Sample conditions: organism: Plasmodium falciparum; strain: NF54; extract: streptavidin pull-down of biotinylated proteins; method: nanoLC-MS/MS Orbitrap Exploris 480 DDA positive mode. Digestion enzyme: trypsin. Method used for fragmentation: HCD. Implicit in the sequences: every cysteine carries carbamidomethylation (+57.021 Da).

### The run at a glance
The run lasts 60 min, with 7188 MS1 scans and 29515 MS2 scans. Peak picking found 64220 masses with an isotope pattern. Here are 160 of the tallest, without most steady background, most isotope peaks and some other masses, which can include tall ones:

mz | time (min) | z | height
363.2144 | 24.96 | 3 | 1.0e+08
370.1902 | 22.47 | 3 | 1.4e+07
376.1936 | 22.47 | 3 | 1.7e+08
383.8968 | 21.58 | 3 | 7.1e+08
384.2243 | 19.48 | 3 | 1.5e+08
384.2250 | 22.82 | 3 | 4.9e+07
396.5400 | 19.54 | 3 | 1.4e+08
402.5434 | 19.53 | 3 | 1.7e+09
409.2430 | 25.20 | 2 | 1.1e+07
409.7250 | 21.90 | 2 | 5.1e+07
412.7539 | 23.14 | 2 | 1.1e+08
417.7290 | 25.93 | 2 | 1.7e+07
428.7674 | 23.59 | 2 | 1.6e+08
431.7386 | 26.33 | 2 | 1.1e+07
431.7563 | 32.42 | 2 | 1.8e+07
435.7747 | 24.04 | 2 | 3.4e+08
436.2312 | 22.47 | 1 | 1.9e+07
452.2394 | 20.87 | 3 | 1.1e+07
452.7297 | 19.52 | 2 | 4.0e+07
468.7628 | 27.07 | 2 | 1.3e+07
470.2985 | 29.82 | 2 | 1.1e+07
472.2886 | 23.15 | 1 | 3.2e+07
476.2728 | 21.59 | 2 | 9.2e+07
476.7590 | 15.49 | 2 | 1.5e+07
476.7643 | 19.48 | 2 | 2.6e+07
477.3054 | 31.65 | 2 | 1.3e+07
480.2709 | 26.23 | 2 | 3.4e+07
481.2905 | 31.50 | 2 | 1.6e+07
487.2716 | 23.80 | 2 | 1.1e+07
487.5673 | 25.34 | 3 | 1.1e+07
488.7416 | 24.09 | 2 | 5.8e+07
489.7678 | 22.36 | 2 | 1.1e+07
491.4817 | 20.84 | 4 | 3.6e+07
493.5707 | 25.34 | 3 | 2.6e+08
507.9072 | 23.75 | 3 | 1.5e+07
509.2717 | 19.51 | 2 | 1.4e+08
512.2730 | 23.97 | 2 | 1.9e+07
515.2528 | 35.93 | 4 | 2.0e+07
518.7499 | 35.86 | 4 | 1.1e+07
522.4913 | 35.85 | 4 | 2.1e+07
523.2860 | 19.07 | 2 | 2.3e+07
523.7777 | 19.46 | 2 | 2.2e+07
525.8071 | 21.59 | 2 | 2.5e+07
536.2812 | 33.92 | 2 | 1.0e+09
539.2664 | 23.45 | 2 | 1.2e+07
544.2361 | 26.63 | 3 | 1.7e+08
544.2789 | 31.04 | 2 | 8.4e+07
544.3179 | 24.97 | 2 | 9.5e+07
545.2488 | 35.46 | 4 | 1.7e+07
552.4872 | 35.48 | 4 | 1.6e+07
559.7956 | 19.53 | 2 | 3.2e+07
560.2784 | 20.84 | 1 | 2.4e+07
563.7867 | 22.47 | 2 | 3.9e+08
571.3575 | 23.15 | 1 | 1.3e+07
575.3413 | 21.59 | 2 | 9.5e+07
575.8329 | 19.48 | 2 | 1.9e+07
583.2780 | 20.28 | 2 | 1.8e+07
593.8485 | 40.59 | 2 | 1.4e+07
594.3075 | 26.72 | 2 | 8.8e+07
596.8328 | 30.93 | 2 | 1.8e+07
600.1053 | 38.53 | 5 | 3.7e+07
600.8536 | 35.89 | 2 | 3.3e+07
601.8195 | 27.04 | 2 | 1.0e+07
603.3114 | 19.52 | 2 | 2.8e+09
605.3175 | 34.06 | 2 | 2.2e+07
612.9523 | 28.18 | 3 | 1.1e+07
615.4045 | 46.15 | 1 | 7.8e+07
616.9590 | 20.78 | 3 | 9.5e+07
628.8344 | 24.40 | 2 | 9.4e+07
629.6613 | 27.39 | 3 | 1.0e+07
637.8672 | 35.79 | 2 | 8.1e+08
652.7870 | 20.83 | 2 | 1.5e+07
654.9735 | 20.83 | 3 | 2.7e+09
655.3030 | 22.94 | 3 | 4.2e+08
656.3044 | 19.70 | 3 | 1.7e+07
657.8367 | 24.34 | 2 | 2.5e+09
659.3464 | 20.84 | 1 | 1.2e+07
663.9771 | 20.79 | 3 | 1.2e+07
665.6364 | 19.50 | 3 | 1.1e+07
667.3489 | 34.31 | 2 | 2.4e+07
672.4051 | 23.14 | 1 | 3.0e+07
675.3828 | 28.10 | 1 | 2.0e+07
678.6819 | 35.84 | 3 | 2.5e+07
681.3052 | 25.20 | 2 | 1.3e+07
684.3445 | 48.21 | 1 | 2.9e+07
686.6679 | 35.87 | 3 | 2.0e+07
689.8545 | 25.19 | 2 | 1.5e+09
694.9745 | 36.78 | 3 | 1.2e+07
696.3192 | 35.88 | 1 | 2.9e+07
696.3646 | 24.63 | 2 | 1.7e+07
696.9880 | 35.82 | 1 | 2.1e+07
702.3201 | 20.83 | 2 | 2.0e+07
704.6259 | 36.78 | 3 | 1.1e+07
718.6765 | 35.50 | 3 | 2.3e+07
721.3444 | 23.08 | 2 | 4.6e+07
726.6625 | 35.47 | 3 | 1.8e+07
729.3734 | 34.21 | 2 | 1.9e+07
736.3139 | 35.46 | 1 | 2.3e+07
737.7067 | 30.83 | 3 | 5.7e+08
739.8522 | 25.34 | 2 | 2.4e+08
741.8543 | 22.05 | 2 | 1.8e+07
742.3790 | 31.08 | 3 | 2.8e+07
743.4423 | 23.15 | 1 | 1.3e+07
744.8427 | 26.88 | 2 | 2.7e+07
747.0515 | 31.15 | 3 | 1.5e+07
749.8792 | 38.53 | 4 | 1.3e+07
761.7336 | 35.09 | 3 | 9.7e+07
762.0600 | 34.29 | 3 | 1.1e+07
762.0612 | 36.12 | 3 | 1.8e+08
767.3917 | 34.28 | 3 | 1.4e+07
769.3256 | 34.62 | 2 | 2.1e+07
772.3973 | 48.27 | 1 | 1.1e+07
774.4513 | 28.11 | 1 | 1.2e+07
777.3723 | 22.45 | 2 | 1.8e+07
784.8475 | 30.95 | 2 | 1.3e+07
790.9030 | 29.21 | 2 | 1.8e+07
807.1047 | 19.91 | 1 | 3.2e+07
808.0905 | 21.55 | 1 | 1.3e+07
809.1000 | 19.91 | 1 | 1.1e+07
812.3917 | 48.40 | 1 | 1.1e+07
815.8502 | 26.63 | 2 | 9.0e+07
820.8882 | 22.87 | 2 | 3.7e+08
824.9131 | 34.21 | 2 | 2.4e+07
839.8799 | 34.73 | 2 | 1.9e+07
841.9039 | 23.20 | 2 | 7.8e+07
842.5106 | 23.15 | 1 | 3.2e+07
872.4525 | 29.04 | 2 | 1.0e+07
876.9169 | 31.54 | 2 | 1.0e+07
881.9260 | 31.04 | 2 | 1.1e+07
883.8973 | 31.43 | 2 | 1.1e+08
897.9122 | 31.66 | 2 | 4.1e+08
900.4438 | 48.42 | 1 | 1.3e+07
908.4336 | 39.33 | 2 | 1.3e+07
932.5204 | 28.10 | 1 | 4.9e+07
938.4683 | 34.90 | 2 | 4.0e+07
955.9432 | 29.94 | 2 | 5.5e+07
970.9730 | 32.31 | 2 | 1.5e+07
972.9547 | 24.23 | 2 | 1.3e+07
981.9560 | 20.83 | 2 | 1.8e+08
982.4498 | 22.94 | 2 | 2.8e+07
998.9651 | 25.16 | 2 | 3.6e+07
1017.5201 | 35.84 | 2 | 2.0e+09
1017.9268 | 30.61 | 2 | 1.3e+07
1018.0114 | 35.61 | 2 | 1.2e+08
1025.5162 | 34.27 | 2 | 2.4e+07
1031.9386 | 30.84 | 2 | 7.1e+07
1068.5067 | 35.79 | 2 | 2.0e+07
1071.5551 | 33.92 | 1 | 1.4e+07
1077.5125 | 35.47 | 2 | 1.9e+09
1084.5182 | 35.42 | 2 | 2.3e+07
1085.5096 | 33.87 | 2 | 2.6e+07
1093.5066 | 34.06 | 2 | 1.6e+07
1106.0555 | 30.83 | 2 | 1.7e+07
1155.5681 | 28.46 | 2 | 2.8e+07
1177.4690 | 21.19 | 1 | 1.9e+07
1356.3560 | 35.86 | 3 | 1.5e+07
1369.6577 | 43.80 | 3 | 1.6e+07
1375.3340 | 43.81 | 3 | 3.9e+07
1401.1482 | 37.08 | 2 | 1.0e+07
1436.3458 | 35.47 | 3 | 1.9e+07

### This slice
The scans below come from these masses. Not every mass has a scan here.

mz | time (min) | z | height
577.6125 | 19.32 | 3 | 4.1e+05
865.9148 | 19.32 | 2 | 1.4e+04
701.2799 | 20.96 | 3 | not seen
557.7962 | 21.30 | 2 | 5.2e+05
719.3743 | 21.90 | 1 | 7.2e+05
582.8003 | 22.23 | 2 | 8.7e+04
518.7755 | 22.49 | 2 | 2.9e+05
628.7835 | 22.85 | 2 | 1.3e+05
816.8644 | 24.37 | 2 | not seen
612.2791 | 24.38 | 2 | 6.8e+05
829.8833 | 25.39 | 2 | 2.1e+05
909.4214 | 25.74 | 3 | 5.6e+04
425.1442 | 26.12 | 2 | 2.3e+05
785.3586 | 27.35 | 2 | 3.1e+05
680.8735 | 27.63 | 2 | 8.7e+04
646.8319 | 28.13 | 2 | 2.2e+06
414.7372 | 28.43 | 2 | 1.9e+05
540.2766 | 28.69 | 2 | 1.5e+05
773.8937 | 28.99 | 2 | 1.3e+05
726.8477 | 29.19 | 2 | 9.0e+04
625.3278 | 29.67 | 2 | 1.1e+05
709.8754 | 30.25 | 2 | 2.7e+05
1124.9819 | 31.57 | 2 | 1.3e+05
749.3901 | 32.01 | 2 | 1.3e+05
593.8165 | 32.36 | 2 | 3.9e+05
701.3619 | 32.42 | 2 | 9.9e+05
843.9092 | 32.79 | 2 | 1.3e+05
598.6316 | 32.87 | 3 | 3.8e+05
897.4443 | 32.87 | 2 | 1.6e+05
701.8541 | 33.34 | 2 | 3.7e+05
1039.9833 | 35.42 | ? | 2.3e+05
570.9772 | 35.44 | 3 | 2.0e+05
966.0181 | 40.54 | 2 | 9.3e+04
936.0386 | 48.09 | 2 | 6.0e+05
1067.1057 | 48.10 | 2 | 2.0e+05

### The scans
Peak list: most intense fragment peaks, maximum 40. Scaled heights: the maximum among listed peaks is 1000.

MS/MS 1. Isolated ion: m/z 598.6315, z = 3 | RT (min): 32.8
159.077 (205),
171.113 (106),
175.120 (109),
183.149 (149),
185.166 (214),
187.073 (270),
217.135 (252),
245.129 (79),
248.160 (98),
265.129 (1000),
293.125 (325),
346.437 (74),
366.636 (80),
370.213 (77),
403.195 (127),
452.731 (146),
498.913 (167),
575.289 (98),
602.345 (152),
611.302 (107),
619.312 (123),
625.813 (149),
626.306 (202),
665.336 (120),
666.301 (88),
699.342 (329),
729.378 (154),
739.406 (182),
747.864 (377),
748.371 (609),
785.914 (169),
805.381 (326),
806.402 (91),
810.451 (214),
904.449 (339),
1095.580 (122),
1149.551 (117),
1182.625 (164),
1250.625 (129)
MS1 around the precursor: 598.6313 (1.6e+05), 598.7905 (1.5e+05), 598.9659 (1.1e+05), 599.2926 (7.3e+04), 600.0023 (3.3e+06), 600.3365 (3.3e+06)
Best match: DALPFTECLKDTVER
Probability correct: 0.99
Peak labels: y12(2+) M+1 (748.371), y12(2+) (747.864), y11(2+) (699.342), b2 (187.073), a2 (159.077), y12(3+) (498.913), y6-H2O (729.378), y10(2+) (625.813), y10 (1250.625), y5 (619.312), y9 (1149.551), y1 (175.120), y9(2+) (575.289)

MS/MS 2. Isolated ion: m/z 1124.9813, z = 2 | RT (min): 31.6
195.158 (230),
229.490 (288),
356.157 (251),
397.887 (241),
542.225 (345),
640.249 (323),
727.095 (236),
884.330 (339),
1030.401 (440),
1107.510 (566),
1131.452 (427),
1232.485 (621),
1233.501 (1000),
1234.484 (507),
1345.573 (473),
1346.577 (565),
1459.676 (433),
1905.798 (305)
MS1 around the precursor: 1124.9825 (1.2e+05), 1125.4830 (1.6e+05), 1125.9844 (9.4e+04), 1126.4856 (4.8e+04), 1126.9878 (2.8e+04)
Best match: ESQNTCALLTTFNECDMSK
Probability correct: 0.90
Peak labels: y10 (1232.485), y11 M+1 (1346.577), y11 (1345.573), y8 (1030.401), y9 (1131.452), b5-H2O (542.225), y5 (640.249)

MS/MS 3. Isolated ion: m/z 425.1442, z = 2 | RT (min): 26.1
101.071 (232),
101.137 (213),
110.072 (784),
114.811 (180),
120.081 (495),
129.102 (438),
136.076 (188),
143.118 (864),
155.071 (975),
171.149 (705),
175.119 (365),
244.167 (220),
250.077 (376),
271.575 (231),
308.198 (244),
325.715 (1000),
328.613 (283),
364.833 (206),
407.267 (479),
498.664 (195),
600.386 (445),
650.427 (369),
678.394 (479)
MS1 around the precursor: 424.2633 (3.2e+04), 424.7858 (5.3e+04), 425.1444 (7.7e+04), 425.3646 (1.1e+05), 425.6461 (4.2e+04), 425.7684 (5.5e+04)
Best match: no confident match

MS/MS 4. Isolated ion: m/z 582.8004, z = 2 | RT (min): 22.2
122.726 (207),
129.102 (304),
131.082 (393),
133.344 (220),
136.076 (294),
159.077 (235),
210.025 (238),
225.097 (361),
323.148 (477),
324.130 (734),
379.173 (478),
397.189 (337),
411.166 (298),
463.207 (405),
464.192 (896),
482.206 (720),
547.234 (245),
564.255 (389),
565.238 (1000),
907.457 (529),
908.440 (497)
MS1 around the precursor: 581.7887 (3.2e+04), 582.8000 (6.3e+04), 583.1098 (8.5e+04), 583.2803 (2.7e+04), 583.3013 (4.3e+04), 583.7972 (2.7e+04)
Best match: unassigned

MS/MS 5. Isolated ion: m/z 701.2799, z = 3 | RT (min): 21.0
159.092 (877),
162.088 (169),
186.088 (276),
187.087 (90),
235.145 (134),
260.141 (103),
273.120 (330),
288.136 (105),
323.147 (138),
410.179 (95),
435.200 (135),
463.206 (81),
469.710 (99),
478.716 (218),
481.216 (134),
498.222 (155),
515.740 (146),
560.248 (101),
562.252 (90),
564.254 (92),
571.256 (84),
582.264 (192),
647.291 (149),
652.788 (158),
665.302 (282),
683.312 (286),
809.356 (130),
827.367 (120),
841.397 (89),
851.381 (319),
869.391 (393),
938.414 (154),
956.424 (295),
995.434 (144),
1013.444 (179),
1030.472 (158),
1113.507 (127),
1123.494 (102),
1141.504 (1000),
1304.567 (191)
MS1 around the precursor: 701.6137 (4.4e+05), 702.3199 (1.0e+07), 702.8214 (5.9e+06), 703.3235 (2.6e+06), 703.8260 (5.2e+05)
Best match: no confident match

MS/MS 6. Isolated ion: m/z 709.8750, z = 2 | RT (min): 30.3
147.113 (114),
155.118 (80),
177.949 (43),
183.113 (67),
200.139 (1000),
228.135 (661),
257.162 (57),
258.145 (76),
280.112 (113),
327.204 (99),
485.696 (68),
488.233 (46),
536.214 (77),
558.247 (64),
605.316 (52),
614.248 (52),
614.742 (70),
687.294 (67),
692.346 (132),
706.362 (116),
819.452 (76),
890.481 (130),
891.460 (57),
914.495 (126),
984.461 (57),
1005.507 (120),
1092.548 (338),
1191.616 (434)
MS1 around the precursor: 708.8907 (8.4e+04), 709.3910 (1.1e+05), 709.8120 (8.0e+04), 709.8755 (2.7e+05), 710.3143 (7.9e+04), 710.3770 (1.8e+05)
Best match: NIVSDALTSEEIK
Probability correct: 0.99
Peak labels: a2 (200.139), b2 (228.135), y11 (1191.616), y10 (1092.548), y8 (890.481), y9 (1005.507), y6 (706.362), y1 (147.113), b3 (327.204), y7 (819.452), y5 (605.316)

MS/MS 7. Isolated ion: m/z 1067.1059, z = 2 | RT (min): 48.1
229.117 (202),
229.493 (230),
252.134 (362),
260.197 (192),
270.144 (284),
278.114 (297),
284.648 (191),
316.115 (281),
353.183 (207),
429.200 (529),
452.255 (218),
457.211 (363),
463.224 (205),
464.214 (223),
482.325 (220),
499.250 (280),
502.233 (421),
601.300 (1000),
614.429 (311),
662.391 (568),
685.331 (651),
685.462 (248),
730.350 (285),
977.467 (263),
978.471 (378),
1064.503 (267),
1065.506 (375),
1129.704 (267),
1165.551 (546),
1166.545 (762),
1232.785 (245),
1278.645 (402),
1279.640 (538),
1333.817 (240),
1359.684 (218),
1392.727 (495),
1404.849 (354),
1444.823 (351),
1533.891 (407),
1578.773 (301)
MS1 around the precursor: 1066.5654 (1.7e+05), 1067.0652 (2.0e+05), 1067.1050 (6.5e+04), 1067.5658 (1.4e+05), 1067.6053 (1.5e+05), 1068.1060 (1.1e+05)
Best match: IDAELFSEVIIQLPIFGTK
Probability correct: 0.55
Other candidates: none of these (prob. 0.45)
Peak labels: y6 (662.391), b4 (429.200), y13 (1444.823), y10 (1129.704), y4 (452.255), b2 (229.117)

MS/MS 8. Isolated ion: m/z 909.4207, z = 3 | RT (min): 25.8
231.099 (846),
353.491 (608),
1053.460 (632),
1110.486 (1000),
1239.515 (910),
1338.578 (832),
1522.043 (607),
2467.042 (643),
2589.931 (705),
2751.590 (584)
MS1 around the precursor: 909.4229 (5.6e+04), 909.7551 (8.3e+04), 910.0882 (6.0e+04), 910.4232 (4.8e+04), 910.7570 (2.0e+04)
Best match: TETQEESLNKEVVEGCSTGMCPLK
Probability correct: 0.90
Peak labels: y10 (1110.486), y11 (1239.515), b2 (231.099), y12 (1338.578), b22 (2467.042), y9 (1053.460)

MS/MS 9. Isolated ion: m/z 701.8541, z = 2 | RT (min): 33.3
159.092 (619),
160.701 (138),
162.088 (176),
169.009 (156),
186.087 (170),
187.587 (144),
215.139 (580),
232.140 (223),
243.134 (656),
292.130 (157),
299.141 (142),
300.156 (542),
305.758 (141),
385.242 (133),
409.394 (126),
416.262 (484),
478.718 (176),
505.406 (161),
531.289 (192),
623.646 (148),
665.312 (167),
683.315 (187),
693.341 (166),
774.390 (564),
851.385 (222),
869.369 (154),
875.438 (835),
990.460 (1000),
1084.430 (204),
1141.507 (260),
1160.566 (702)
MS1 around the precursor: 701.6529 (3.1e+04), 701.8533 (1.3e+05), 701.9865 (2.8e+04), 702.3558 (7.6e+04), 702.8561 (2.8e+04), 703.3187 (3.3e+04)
Best match: LEGLDTGWN[Deamidated]ALGR
Probability correct: 0.99
Peak labels: y9 (990.460), y8 (875.438), y11 (1160.566), b2 (243.134), immonium W (159.092), a2 (215.139), y7 (774.390), b3 (300.156), y4 (416.262), y2 (232.140), y5 (531.289), p-NH3(2+) (693.341)

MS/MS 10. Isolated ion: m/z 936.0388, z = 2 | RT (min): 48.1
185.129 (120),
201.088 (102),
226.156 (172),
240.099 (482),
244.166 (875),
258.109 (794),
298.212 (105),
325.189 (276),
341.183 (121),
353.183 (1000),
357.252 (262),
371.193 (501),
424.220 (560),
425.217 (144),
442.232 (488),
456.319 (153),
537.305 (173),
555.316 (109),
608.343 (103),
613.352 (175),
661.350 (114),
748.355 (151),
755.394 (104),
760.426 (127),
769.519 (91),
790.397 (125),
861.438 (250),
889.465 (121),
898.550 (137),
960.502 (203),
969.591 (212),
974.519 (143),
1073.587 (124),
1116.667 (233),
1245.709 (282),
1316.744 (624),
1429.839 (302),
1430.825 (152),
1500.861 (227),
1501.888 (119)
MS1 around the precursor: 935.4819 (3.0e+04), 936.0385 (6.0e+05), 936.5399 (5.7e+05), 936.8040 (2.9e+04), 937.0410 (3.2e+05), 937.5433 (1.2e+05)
Best match: EQLAIAEFAESLLVIPK
Probability correct: 0.90
Peak labels: b3-H2O (353.183), y2 (244.166), b2 (258.109), y12 (1316.744), b4-H2O (424.220), b3 (371.193), b4 (442.232), b2-H2O (240.099), y13 (1429.839), y11 (1245.709), y3 (357.252), y10 (1116.667), y14 (1500.861), y9 (969.591), b5-H2O (537.305), y2-H2O (226.156), y4 (456.319), y8 (898.550), int. LA (185.129), b5 (555.316), int. LAI (298.212), b7 (755.394), b6-H2O (608.343), int. AE (201.088), y7 (769.519)

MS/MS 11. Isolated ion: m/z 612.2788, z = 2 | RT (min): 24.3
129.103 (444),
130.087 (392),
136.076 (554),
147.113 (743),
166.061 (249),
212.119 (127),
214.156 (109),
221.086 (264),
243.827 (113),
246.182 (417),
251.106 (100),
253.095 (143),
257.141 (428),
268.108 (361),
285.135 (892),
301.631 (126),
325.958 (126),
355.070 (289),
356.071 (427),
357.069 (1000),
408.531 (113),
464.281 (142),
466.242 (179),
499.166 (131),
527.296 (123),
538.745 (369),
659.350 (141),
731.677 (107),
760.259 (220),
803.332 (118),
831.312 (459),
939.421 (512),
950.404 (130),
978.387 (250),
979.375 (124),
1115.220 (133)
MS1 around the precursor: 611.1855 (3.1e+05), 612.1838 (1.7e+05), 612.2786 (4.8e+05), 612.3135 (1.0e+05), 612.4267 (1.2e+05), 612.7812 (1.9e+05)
Best match: FHDNMDAFVK
Probability correct: 0.99
Peak labels: b2 (285.135), y1 (147.113), y8 (939.421), b7 (831.312), y1-H2O (129.103), a2 (257.141), y2 (246.182), y1-NH3 (130.087), y9(2+) (538.745), b8 (978.387), b6 (760.259), int. HD (253.095), y4 (464.281)

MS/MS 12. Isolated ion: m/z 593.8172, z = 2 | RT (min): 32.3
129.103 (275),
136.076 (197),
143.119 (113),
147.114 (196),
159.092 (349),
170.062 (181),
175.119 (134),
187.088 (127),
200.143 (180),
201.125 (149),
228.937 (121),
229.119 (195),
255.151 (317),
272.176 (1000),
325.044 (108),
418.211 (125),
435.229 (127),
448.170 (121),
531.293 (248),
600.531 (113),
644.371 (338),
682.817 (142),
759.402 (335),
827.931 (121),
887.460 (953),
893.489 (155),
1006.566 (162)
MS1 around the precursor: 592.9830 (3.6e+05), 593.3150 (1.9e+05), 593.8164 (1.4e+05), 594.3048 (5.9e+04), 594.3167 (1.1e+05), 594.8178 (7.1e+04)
Best match: WIQDILNER
Probability correct: 0.99
Peak labels: a2 (272.176), y7 (887.460), immonium W (159.092), y5 (644.371), y6 (759.402), y4 (531.293), int. DI (229.119), int. DI-CO (201.125), y1 (175.119), y7-H2O(2+) (435.229), y3 (418.211)

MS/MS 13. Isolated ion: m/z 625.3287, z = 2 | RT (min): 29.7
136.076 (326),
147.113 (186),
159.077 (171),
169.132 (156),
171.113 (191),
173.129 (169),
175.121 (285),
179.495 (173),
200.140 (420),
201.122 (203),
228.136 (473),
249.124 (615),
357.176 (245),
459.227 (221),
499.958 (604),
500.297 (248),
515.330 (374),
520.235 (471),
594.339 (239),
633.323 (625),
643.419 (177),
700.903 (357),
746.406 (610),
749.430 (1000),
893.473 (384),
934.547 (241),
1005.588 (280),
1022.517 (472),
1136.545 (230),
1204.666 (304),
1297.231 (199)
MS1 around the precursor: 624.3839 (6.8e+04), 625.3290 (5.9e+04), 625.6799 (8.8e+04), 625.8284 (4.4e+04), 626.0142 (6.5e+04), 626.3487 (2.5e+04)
Best match: LNEFLLSEER
Probability correct: 0.99
Peak labels: y5 (633.323), y6 (746.406), b2 (228.136), y8 (1022.517), y4 (520.235), a2 (200.140), y7 (893.473), y1 (175.121), b3 (357.176), y9 (1136.545)

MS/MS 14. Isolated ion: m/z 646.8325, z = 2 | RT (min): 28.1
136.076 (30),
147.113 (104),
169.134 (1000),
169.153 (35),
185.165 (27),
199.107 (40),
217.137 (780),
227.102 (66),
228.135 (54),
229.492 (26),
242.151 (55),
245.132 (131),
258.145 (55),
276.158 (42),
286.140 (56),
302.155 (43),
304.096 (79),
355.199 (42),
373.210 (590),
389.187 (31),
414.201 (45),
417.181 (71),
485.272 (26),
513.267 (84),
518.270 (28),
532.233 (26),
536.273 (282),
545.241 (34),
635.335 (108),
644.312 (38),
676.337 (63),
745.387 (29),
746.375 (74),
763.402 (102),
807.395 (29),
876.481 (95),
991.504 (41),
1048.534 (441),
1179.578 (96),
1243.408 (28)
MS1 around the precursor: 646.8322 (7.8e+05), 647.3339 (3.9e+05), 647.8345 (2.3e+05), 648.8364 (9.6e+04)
Best match: LMGDIQVYPEK
Probability correct: 0.99
Peak labels: a2 (217.137), y3 (373.210), y9 (1048.534), y4 (536.273), b2 (245.132), y5 (635.335), y1 (147.113), y6 (763.402), y10 (1179.578), y7 (876.481), int. MGD (304.096), y6-NH3 (746.375), b4 (417.181), int. PE (227.102), int. GDI (286.140), y2-H2O (258.145), int. IQ (242.151), int. QV (228.135), int. GDIQ (414.201), b3 (302.155), y3-H2O (355.199), y2 (276.158), y8 (991.504), int. PE-CO (199.107), a4 (389.187), immonium Y (136.076), y6-H2O (745.387), y4-H2O (518.270)

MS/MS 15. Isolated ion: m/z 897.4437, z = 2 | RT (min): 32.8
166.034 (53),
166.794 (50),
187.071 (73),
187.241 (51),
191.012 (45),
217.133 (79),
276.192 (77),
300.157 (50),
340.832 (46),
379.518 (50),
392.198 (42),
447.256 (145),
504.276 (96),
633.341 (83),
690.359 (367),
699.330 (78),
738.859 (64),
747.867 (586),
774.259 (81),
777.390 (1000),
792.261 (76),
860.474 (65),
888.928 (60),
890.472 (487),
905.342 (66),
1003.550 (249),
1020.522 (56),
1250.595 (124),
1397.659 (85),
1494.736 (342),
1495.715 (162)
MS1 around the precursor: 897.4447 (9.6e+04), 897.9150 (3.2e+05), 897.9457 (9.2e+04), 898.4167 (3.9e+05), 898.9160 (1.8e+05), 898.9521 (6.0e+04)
Same neutral mass as scan 1, in a different charge state and at about the same time. Shared peaks include that scan's b2, y11(2+) and y12(2+).
Best match: DALPFTECLKDTVER
Probability correct: 0.99
Peak labels: y12(2+) (747.867), y12 (1494.736), y10 (1250.595), y4 (504.276), y11 (1397.659), y11(2+) (699.330), b2 (187.071), y7 (860.474), y12-H2O(2+) (738.859), p-NH3(2+) (888.928), y8 (1020.522), b3 (300.157)

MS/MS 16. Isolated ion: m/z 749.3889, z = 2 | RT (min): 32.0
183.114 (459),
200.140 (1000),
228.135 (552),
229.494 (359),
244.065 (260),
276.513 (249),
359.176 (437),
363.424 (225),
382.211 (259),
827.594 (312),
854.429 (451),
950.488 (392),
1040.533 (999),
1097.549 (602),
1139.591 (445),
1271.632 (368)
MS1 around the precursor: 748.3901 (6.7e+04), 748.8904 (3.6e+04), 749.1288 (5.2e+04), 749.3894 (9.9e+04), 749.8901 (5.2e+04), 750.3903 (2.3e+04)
Best match: NLMVSVTSDYGALK
Probability correct: 0.90
Peak labels: a2 (200.140), y10 (1040.533), b2 (228.135), y8 (854.429), y11 (1139.591), b3 (359.176)

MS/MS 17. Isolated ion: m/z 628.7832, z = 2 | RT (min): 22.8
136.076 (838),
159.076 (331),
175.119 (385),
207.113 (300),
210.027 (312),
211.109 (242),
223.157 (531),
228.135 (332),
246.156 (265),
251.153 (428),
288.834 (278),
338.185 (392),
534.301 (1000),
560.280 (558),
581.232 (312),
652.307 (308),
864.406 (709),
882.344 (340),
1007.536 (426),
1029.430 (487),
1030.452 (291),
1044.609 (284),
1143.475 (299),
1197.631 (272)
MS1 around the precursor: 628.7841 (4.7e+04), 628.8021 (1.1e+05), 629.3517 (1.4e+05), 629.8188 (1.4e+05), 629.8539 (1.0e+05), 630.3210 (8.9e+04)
Best match: LNFDDNAEYR
Probability correct: 0.99
Peak labels: immonium Y (136.076), y8 (1029.430), y2 (338.185), y1 (175.119), b2 (228.135), y5 (652.307), y9 (1143.475), b2-NH3 (211.109)

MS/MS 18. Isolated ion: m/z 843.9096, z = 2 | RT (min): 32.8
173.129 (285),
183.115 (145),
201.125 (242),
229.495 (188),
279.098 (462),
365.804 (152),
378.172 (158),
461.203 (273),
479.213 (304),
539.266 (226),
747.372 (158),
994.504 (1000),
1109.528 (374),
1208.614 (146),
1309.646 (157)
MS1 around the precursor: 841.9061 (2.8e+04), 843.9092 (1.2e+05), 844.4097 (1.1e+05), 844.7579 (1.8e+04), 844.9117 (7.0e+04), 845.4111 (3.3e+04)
Best match: YDVTVDPTGTVNFMK
Probability correct: 0.90
Peak labels: y9 (994.504), b2 (279.098), y10 (1109.528), b4 (479.213), int. VT-CO (173.129), b4-H2O (461.203), int. VT (201.125), y4 (539.266), b3 (378.172), y12 (1309.646), y11 (1208.614), int. VT-H2O (183.115)

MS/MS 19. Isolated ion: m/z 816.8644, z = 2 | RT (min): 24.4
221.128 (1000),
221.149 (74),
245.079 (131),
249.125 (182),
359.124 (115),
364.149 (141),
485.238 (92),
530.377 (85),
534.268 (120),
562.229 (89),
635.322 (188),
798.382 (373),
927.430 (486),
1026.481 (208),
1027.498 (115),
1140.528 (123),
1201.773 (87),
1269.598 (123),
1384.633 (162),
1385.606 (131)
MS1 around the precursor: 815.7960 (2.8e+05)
Best match: TFDENVEYTCNIK
Probability correct: 0.99
Peak labels: a2 (221.128), y7 (927.430), y6 (798.382), y8 (1026.481), y5 (635.322), b2 (249.125), b3 (364.149), int. DE (245.079), y10 (1269.598), y9 (1140.528), y4 (534.268)

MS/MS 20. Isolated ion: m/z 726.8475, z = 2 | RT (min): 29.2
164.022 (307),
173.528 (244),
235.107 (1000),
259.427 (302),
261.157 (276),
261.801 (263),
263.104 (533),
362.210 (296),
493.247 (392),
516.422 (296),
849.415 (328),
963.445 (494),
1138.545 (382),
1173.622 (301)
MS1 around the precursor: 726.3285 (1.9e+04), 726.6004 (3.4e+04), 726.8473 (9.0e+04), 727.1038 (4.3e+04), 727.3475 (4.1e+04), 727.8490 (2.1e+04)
Best match: DFNINENIMTNK
Probability correct: 0.99
Peak labels: a2 (235.107), b2 (263.104), y8 (963.445), y4 (493.247), y7 (849.415), y3 (362.210), y2 (261.157)

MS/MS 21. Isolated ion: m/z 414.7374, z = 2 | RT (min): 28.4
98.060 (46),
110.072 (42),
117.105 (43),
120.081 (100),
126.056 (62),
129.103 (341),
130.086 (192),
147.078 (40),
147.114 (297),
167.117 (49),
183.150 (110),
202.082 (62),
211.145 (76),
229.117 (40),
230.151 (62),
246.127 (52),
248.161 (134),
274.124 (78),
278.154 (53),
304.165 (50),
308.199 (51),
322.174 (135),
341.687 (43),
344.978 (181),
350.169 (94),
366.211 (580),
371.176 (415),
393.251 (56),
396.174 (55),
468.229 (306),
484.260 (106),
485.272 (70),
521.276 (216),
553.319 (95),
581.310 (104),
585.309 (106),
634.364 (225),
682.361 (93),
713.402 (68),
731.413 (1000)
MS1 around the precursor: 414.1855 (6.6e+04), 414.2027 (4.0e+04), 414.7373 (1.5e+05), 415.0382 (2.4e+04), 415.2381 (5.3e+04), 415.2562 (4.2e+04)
Best match: PPLCITK
Probability correct: 0.99
Peak labels: y6 (731.413), y6(2+) (366.211), int. PLC (371.176), y1-H2O (129.103), b4 (468.229), y1 (147.114), y5 (634.364), y4 (521.276), y1-NH3 (130.086), y2 (248.161), int. PL-CO (183.150), int. PLCIT (585.309), int. PLCI (484.260), b5 (581.310), a5 (553.319), b6 (682.361), int. LC (274.124), int. PL (211.145), y6-H2O (713.402), y2-H2O (230.151), int. LC-CO (246.127), b3 (308.199), a2 (167.117)

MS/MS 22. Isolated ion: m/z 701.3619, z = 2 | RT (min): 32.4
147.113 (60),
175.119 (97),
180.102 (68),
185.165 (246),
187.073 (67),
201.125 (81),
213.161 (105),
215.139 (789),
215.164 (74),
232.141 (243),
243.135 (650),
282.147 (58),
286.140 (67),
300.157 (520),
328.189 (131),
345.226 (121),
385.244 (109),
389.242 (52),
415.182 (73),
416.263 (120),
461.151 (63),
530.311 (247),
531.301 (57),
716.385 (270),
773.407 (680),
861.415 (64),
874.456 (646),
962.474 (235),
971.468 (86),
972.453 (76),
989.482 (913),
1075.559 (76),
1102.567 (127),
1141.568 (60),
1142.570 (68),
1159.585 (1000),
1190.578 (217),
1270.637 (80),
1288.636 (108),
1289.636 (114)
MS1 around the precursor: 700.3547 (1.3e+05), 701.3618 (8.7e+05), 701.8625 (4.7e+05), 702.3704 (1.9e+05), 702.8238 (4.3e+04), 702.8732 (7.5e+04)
Compared with scan 9, the neutral mass is about 0.98 Da lighter. Shared peaks include that scan's b2, b3, y2 and y4. Shifted by that mass: that scan's y5 to 530.311, y7 to 773.407, y8 to 874.456, y9 to 989.482, y11 to 1159.585.
Best match: LEGLDTGWNALGR
Probability correct: 0.99
Peak labels: y11 (1159.585), y9 (989.482), a2 (215.139), y7 (773.407), b2 (243.135), y8 (874.456), b3 (300.157), y6 (716.385), y5 (530.311), y2 (232.141), y10 (1102.567), y3 (345.226), y4 (416.263), y12 M+1 (1289.636), y12 (1288.636), y1 (175.119), y9-H2O (971.468), y9-NH3 (972.453), int. EGLD (415.182), y11-NH3 (1142.570), int. GLD (286.140), int. EG (187.073), y11-H2O (1141.568), b3-H2O (282.147)
Likely co-fragmented peptide: VLDITDEDILEK (2+), giving y1 (147.113), b2 (213.161), b3 (328.189), y3 (389.242), y8 (962.474), y9 (1075.559), y10 (1190.578)

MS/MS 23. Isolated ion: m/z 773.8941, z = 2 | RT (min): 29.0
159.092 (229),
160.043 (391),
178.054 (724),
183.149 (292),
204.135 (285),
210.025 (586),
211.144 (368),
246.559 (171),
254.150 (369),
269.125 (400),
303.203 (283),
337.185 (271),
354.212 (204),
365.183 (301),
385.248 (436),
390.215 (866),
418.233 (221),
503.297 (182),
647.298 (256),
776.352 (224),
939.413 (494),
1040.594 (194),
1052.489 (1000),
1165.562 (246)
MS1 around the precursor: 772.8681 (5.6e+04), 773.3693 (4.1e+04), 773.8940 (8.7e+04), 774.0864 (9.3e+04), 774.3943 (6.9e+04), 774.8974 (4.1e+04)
Best match: NGPLIIYENDN[Deamidated]GVK
Probability correct: 0.98
Peak labels: y9 (1052.489), y8 (939.413), b3 (269.125), b4-NH3 (365.183), y3 (303.203), y6 (647.298), y10 (1165.562), y7 (776.352), y4 (418.233)

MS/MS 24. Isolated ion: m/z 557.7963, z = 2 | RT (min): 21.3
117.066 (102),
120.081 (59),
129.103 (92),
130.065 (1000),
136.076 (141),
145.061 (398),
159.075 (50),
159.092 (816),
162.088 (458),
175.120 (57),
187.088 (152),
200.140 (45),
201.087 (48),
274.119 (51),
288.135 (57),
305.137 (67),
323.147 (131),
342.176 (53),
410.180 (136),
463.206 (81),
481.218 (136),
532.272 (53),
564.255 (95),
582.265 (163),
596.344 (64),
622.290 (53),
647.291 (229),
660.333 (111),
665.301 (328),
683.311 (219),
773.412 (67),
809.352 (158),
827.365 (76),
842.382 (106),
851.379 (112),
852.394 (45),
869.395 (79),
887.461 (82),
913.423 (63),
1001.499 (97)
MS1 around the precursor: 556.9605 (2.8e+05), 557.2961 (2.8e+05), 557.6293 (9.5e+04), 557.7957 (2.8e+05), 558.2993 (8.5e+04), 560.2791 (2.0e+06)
Best match: INNIQELDR
Probability correct: 0.90
Peak labels: y5 (660.333), y8 (1001.499), y7 (887.461), y6 (773.412), y1 (175.120), y4 (532.272), b3 (342.176), a2 (200.140)

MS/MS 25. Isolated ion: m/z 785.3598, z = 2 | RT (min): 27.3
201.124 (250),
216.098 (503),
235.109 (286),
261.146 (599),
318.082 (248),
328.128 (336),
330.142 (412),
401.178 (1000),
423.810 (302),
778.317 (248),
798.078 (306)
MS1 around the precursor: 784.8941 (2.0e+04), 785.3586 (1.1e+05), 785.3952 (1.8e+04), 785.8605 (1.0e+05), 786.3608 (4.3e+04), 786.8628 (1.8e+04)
Best match: TNNAISFESNSGSLE
Probability correct: 0.80
Other candidates: none of these (prob. 0.20)
Peak labels: b4 (401.178), y2 (261.146), b2 (216.098), b3 (330.142), int. SF (235.109), int. IS (201.124)

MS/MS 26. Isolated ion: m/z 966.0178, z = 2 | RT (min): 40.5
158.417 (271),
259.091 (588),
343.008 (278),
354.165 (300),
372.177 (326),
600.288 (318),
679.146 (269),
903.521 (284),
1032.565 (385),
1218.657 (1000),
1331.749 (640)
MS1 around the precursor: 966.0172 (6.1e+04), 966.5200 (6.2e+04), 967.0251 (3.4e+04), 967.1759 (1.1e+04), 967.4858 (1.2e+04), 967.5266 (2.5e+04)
Best match: ELEEVISVEDITNISLK
Probability correct: 0.90
Peak labels: y11 (1218.657), y12 (1331.749), int. EE (259.091), y9 (1032.565), b3 (372.177), b5 (600.288), b3-H2O (354.165), y8 (903.521)

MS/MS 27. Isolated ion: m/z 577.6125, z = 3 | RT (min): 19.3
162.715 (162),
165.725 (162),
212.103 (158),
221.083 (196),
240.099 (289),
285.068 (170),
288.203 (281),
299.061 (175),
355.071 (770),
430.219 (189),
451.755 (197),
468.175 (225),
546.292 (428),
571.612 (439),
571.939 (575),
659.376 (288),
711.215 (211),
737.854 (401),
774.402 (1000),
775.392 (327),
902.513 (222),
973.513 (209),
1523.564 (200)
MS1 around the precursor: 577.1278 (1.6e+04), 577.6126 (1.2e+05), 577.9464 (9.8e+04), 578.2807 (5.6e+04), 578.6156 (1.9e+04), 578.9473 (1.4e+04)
Best match: QQEEENAKDIEEIR
Probability correct: 0.99
Peak labels: y6 (774.402), p-NH3(3+) (571.939), p-H2O(3+) (571.612), y4 (546.292), y12(2+) (737.854), b2-NH3 (240.099), y5 (659.376), y2 (288.203), y8 (973.513), y7(2+) (451.755)

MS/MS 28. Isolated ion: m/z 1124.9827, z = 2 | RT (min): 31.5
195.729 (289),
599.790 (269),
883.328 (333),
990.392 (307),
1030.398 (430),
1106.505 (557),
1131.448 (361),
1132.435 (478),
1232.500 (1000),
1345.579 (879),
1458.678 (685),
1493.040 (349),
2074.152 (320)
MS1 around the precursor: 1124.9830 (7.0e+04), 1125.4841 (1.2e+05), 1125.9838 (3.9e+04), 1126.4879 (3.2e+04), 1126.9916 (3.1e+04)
Same precursor as scan 2 and at about the same time. The peaks in common include scan 2's y8, y9, y10 and y11.
Best match: ESQNTCALLTTFNECDMSK
Probability correct: 0.90
Peak labels: y10 (1232.500), y11 (1345.579), y12 (1458.678), y8 (1030.398), y9 (1131.448), y7 (883.328)

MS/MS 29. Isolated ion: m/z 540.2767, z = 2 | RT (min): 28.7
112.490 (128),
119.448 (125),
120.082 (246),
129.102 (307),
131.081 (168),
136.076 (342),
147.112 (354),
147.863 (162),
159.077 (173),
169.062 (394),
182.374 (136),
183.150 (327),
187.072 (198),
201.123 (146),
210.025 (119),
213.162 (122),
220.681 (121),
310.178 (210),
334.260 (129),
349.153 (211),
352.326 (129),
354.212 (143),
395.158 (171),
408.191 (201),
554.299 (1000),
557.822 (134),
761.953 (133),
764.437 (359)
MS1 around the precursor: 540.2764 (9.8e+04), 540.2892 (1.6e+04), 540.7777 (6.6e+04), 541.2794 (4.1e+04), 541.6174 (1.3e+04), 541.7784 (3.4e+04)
Best match: EGEPLPFYK
Probability correct: 0.99
Peak labels: y4 (554.299), b2-H2O (169.062), y6 (764.437), y1 (147.112), immonium Y (136.076), y1-H2O (129.102), immonium F (120.082), y2 (310.178), int. PFY (408.191), b2 (187.072), a2 (159.077), b4-H2O (395.158)

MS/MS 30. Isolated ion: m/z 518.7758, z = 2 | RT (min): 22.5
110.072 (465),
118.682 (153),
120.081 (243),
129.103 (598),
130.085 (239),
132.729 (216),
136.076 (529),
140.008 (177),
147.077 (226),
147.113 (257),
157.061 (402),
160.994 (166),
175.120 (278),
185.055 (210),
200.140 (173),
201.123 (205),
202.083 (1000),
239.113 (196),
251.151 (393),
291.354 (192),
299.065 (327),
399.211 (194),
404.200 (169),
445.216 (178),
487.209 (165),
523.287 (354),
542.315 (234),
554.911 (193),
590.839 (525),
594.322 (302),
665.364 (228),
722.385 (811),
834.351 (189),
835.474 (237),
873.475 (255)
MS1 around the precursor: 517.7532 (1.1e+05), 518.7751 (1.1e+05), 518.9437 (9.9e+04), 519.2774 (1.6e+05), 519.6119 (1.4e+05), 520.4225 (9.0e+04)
Best match: SNLGAAFGTAK
Probability correct: 0.99
Peak labels: b2 (202.083), y8 (722.385), y1-H2O (129.103), y5 (523.287), y6 (594.322), y1 (147.113), immonium F (120.081), y1-NH3 (130.085), y9 (835.474), y7 (665.364), b2-NH3 (185.055), y2-NH3 (201.123), y2-H2O (200.140)

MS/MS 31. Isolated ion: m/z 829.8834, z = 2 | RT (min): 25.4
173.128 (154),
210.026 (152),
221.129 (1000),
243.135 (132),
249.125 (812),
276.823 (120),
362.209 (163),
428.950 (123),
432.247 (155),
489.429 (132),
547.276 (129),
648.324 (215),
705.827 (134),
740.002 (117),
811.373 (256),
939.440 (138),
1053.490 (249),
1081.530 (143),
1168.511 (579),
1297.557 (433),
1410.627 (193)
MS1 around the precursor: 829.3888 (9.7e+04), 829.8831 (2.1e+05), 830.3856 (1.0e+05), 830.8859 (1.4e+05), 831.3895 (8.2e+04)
Best match: TFLEN[Deamidated]NQYTDEGVK
Probability correct: 0.95
Other candidates: TFLENN[Deamidated]QYTDEGVK (prob. 0.05)
The doubt is over which residue is modified.
Peak labels for the leading candidate: a2 (221.129), b2 (249.125), y10 (1168.511), y11 (1297.557), y9 (1053.490), y6 (648.324), y12 (1410.627), b3 (362.209), y4 (432.247), y8 (939.440), y12(2+) (705.827), int. LE (243.135), y5 (547.276)

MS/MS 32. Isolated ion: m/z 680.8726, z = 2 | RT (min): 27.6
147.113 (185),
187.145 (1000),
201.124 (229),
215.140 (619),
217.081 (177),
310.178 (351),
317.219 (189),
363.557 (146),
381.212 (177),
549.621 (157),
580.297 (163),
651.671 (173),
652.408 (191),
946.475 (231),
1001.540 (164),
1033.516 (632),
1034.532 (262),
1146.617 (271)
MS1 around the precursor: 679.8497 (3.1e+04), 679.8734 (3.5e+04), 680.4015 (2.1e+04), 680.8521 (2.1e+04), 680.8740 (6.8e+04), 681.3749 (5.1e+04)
Best match: TLISGTLNEN[Deamidated]GIK
Probability correct: 0.75
Other candidates: TLISGTLN[Deamidated]ENGIK (prob. 0.05); none of these (prob. 0.20)
The doubt is over which residue is modified.
Peak labels for the leading candidate: a2 (187.145), y10 (1033.516), b2 (215.140), y11 (1146.617), y9 (946.475), int. IS (201.124), y3 (317.219), y1 (147.113)

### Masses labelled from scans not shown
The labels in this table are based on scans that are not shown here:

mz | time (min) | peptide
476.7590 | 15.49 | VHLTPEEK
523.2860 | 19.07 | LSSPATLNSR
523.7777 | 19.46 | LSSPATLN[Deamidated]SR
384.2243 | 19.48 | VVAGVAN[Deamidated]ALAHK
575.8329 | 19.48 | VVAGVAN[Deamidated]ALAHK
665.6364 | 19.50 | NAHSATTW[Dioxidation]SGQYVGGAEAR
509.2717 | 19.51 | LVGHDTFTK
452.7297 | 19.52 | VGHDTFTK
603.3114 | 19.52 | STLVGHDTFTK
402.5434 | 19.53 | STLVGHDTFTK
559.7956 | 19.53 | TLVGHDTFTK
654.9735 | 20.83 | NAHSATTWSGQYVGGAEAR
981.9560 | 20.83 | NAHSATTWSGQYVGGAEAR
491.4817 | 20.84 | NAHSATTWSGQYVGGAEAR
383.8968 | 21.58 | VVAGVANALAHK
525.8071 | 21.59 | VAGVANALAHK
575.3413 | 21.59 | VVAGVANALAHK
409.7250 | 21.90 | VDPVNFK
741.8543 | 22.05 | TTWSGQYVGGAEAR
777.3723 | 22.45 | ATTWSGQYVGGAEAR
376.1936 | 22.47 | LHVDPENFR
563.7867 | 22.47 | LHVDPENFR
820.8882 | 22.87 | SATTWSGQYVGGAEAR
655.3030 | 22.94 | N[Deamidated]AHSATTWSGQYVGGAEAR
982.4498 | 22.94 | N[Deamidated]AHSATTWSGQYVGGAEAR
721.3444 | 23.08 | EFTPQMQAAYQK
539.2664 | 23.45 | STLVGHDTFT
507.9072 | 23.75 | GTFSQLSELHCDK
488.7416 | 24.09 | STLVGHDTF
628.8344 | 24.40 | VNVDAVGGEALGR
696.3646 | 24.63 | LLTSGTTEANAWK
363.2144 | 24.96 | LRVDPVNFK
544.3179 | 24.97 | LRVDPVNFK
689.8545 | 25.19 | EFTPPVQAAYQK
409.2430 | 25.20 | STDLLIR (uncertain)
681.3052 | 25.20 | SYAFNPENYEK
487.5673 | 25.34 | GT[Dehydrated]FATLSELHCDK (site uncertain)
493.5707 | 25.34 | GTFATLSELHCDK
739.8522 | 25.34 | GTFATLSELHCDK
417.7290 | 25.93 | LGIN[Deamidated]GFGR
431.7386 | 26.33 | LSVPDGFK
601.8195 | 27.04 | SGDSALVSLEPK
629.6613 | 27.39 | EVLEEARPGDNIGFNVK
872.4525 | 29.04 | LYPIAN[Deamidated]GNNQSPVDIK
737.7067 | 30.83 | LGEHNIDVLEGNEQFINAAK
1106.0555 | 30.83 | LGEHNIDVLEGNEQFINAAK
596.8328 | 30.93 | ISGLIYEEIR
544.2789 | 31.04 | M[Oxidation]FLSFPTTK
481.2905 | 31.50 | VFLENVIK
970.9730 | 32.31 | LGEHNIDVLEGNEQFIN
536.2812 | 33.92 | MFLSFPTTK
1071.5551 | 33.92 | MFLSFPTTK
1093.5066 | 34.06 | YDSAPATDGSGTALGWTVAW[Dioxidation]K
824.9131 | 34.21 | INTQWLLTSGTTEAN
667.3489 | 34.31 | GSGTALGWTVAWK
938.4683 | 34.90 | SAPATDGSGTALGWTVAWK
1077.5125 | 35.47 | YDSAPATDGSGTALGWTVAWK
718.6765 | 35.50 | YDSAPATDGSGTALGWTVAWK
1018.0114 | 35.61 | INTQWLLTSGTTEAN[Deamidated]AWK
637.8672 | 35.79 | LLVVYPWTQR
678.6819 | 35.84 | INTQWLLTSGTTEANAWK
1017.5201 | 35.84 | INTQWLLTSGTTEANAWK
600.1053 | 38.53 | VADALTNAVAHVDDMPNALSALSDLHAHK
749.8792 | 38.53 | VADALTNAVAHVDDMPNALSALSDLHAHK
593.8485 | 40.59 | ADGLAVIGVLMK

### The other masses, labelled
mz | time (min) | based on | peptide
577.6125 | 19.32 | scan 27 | QQEEENAKDIEEIR
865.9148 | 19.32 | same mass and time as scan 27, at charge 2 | QQEEENAKDIEEIR
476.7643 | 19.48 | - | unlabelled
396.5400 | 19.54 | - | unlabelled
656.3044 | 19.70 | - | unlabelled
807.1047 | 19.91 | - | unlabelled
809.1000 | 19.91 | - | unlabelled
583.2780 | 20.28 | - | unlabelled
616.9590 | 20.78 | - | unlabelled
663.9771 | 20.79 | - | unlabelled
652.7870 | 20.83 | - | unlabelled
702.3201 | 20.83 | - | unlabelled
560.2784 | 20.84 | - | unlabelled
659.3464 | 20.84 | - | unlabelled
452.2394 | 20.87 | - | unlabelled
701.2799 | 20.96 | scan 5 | unlabelled
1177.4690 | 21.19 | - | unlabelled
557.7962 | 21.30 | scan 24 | INNIQELDR
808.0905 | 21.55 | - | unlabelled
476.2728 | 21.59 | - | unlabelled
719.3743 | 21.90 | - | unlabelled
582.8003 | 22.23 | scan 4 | unlabelled
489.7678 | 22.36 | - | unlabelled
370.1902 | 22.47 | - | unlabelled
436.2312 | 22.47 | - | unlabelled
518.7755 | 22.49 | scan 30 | SNLGAAFGTAK
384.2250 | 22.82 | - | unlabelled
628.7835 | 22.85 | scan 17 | LNFDDNAEYR
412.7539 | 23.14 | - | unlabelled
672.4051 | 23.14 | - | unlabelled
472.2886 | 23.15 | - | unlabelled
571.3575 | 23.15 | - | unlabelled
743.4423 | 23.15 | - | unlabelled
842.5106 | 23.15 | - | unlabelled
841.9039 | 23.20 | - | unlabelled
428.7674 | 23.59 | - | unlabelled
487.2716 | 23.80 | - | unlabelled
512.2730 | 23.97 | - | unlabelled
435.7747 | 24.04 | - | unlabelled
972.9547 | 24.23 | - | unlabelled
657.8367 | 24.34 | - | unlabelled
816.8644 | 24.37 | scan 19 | TFDENVEYTCNIK
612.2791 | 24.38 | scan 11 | FHDNMDAFVK
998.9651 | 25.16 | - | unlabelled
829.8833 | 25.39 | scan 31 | TFLEN[Deamidated]NQYTDEGVK (site uncertain)
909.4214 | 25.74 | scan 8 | TETQEESLNKEVVEGCSTGMCPLK
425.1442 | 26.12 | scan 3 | unlabelled
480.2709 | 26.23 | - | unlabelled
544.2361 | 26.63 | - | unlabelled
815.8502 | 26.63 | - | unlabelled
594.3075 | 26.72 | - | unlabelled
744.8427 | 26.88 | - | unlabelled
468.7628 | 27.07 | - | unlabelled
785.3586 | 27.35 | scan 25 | TNNAISFESNSGSLE (uncertain)
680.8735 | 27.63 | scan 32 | TLISGTLNEN[Deamidated]GIK (site uncertain)
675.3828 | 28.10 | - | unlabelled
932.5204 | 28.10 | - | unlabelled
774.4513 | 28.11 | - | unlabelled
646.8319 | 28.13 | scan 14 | LMGDIQVYPEK
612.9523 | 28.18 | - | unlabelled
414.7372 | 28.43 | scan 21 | PPLCITK
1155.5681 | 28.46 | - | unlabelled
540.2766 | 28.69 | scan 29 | EGEPLPFYK
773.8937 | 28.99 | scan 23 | NGPLIIYENDN[Deamidated]GVK
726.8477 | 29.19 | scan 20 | DFNINENIMTNK
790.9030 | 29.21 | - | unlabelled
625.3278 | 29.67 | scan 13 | LNEFLLSEER
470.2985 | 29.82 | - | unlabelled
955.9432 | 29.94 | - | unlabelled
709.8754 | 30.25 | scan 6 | NIVSDALTSEEIK
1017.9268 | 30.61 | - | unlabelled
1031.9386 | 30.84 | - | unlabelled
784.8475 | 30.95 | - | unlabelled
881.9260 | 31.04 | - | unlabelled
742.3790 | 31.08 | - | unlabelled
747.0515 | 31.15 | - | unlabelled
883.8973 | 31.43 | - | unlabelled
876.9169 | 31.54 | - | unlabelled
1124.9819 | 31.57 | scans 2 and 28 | ESQNTCALLTTFNECDMSK
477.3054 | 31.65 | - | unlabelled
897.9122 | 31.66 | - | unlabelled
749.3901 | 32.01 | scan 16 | NLMVSVTSDYGALK
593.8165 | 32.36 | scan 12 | WIQDILNER
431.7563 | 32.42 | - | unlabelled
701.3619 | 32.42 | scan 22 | LEGLDTGWNALGR
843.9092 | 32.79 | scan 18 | YDVTVDPTGTVNFMK
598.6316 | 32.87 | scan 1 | DALPFTECLKDTVER
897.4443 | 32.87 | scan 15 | DALPFTECLKDTVER
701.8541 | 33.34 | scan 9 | LEGLDTGWN[Deamidated]ALGR
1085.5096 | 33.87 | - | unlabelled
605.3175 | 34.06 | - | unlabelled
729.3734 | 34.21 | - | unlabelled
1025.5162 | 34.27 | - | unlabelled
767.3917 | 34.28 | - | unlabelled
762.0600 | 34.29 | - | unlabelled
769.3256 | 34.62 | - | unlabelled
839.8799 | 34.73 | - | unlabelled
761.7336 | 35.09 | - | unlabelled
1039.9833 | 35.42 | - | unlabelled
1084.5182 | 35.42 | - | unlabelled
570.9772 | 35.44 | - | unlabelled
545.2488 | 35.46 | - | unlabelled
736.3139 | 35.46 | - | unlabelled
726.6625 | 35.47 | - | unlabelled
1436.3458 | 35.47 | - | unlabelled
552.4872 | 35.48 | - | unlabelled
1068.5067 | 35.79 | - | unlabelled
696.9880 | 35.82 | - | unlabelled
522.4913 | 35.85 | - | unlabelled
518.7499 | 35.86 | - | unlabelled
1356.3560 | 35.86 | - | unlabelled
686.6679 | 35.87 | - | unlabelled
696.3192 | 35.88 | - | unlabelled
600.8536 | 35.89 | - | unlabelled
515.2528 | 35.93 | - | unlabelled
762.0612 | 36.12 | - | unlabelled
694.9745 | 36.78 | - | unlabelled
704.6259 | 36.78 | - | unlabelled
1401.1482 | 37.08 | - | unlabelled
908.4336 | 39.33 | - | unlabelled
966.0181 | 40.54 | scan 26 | ELEEVISVEDITNISLK
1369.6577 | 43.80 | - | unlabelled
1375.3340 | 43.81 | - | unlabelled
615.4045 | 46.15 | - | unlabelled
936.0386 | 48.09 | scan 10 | EQLAIAEFAESLLVIPK
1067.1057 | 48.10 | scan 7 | IDAELFSEVIIQLPIFGTK (uncertain)
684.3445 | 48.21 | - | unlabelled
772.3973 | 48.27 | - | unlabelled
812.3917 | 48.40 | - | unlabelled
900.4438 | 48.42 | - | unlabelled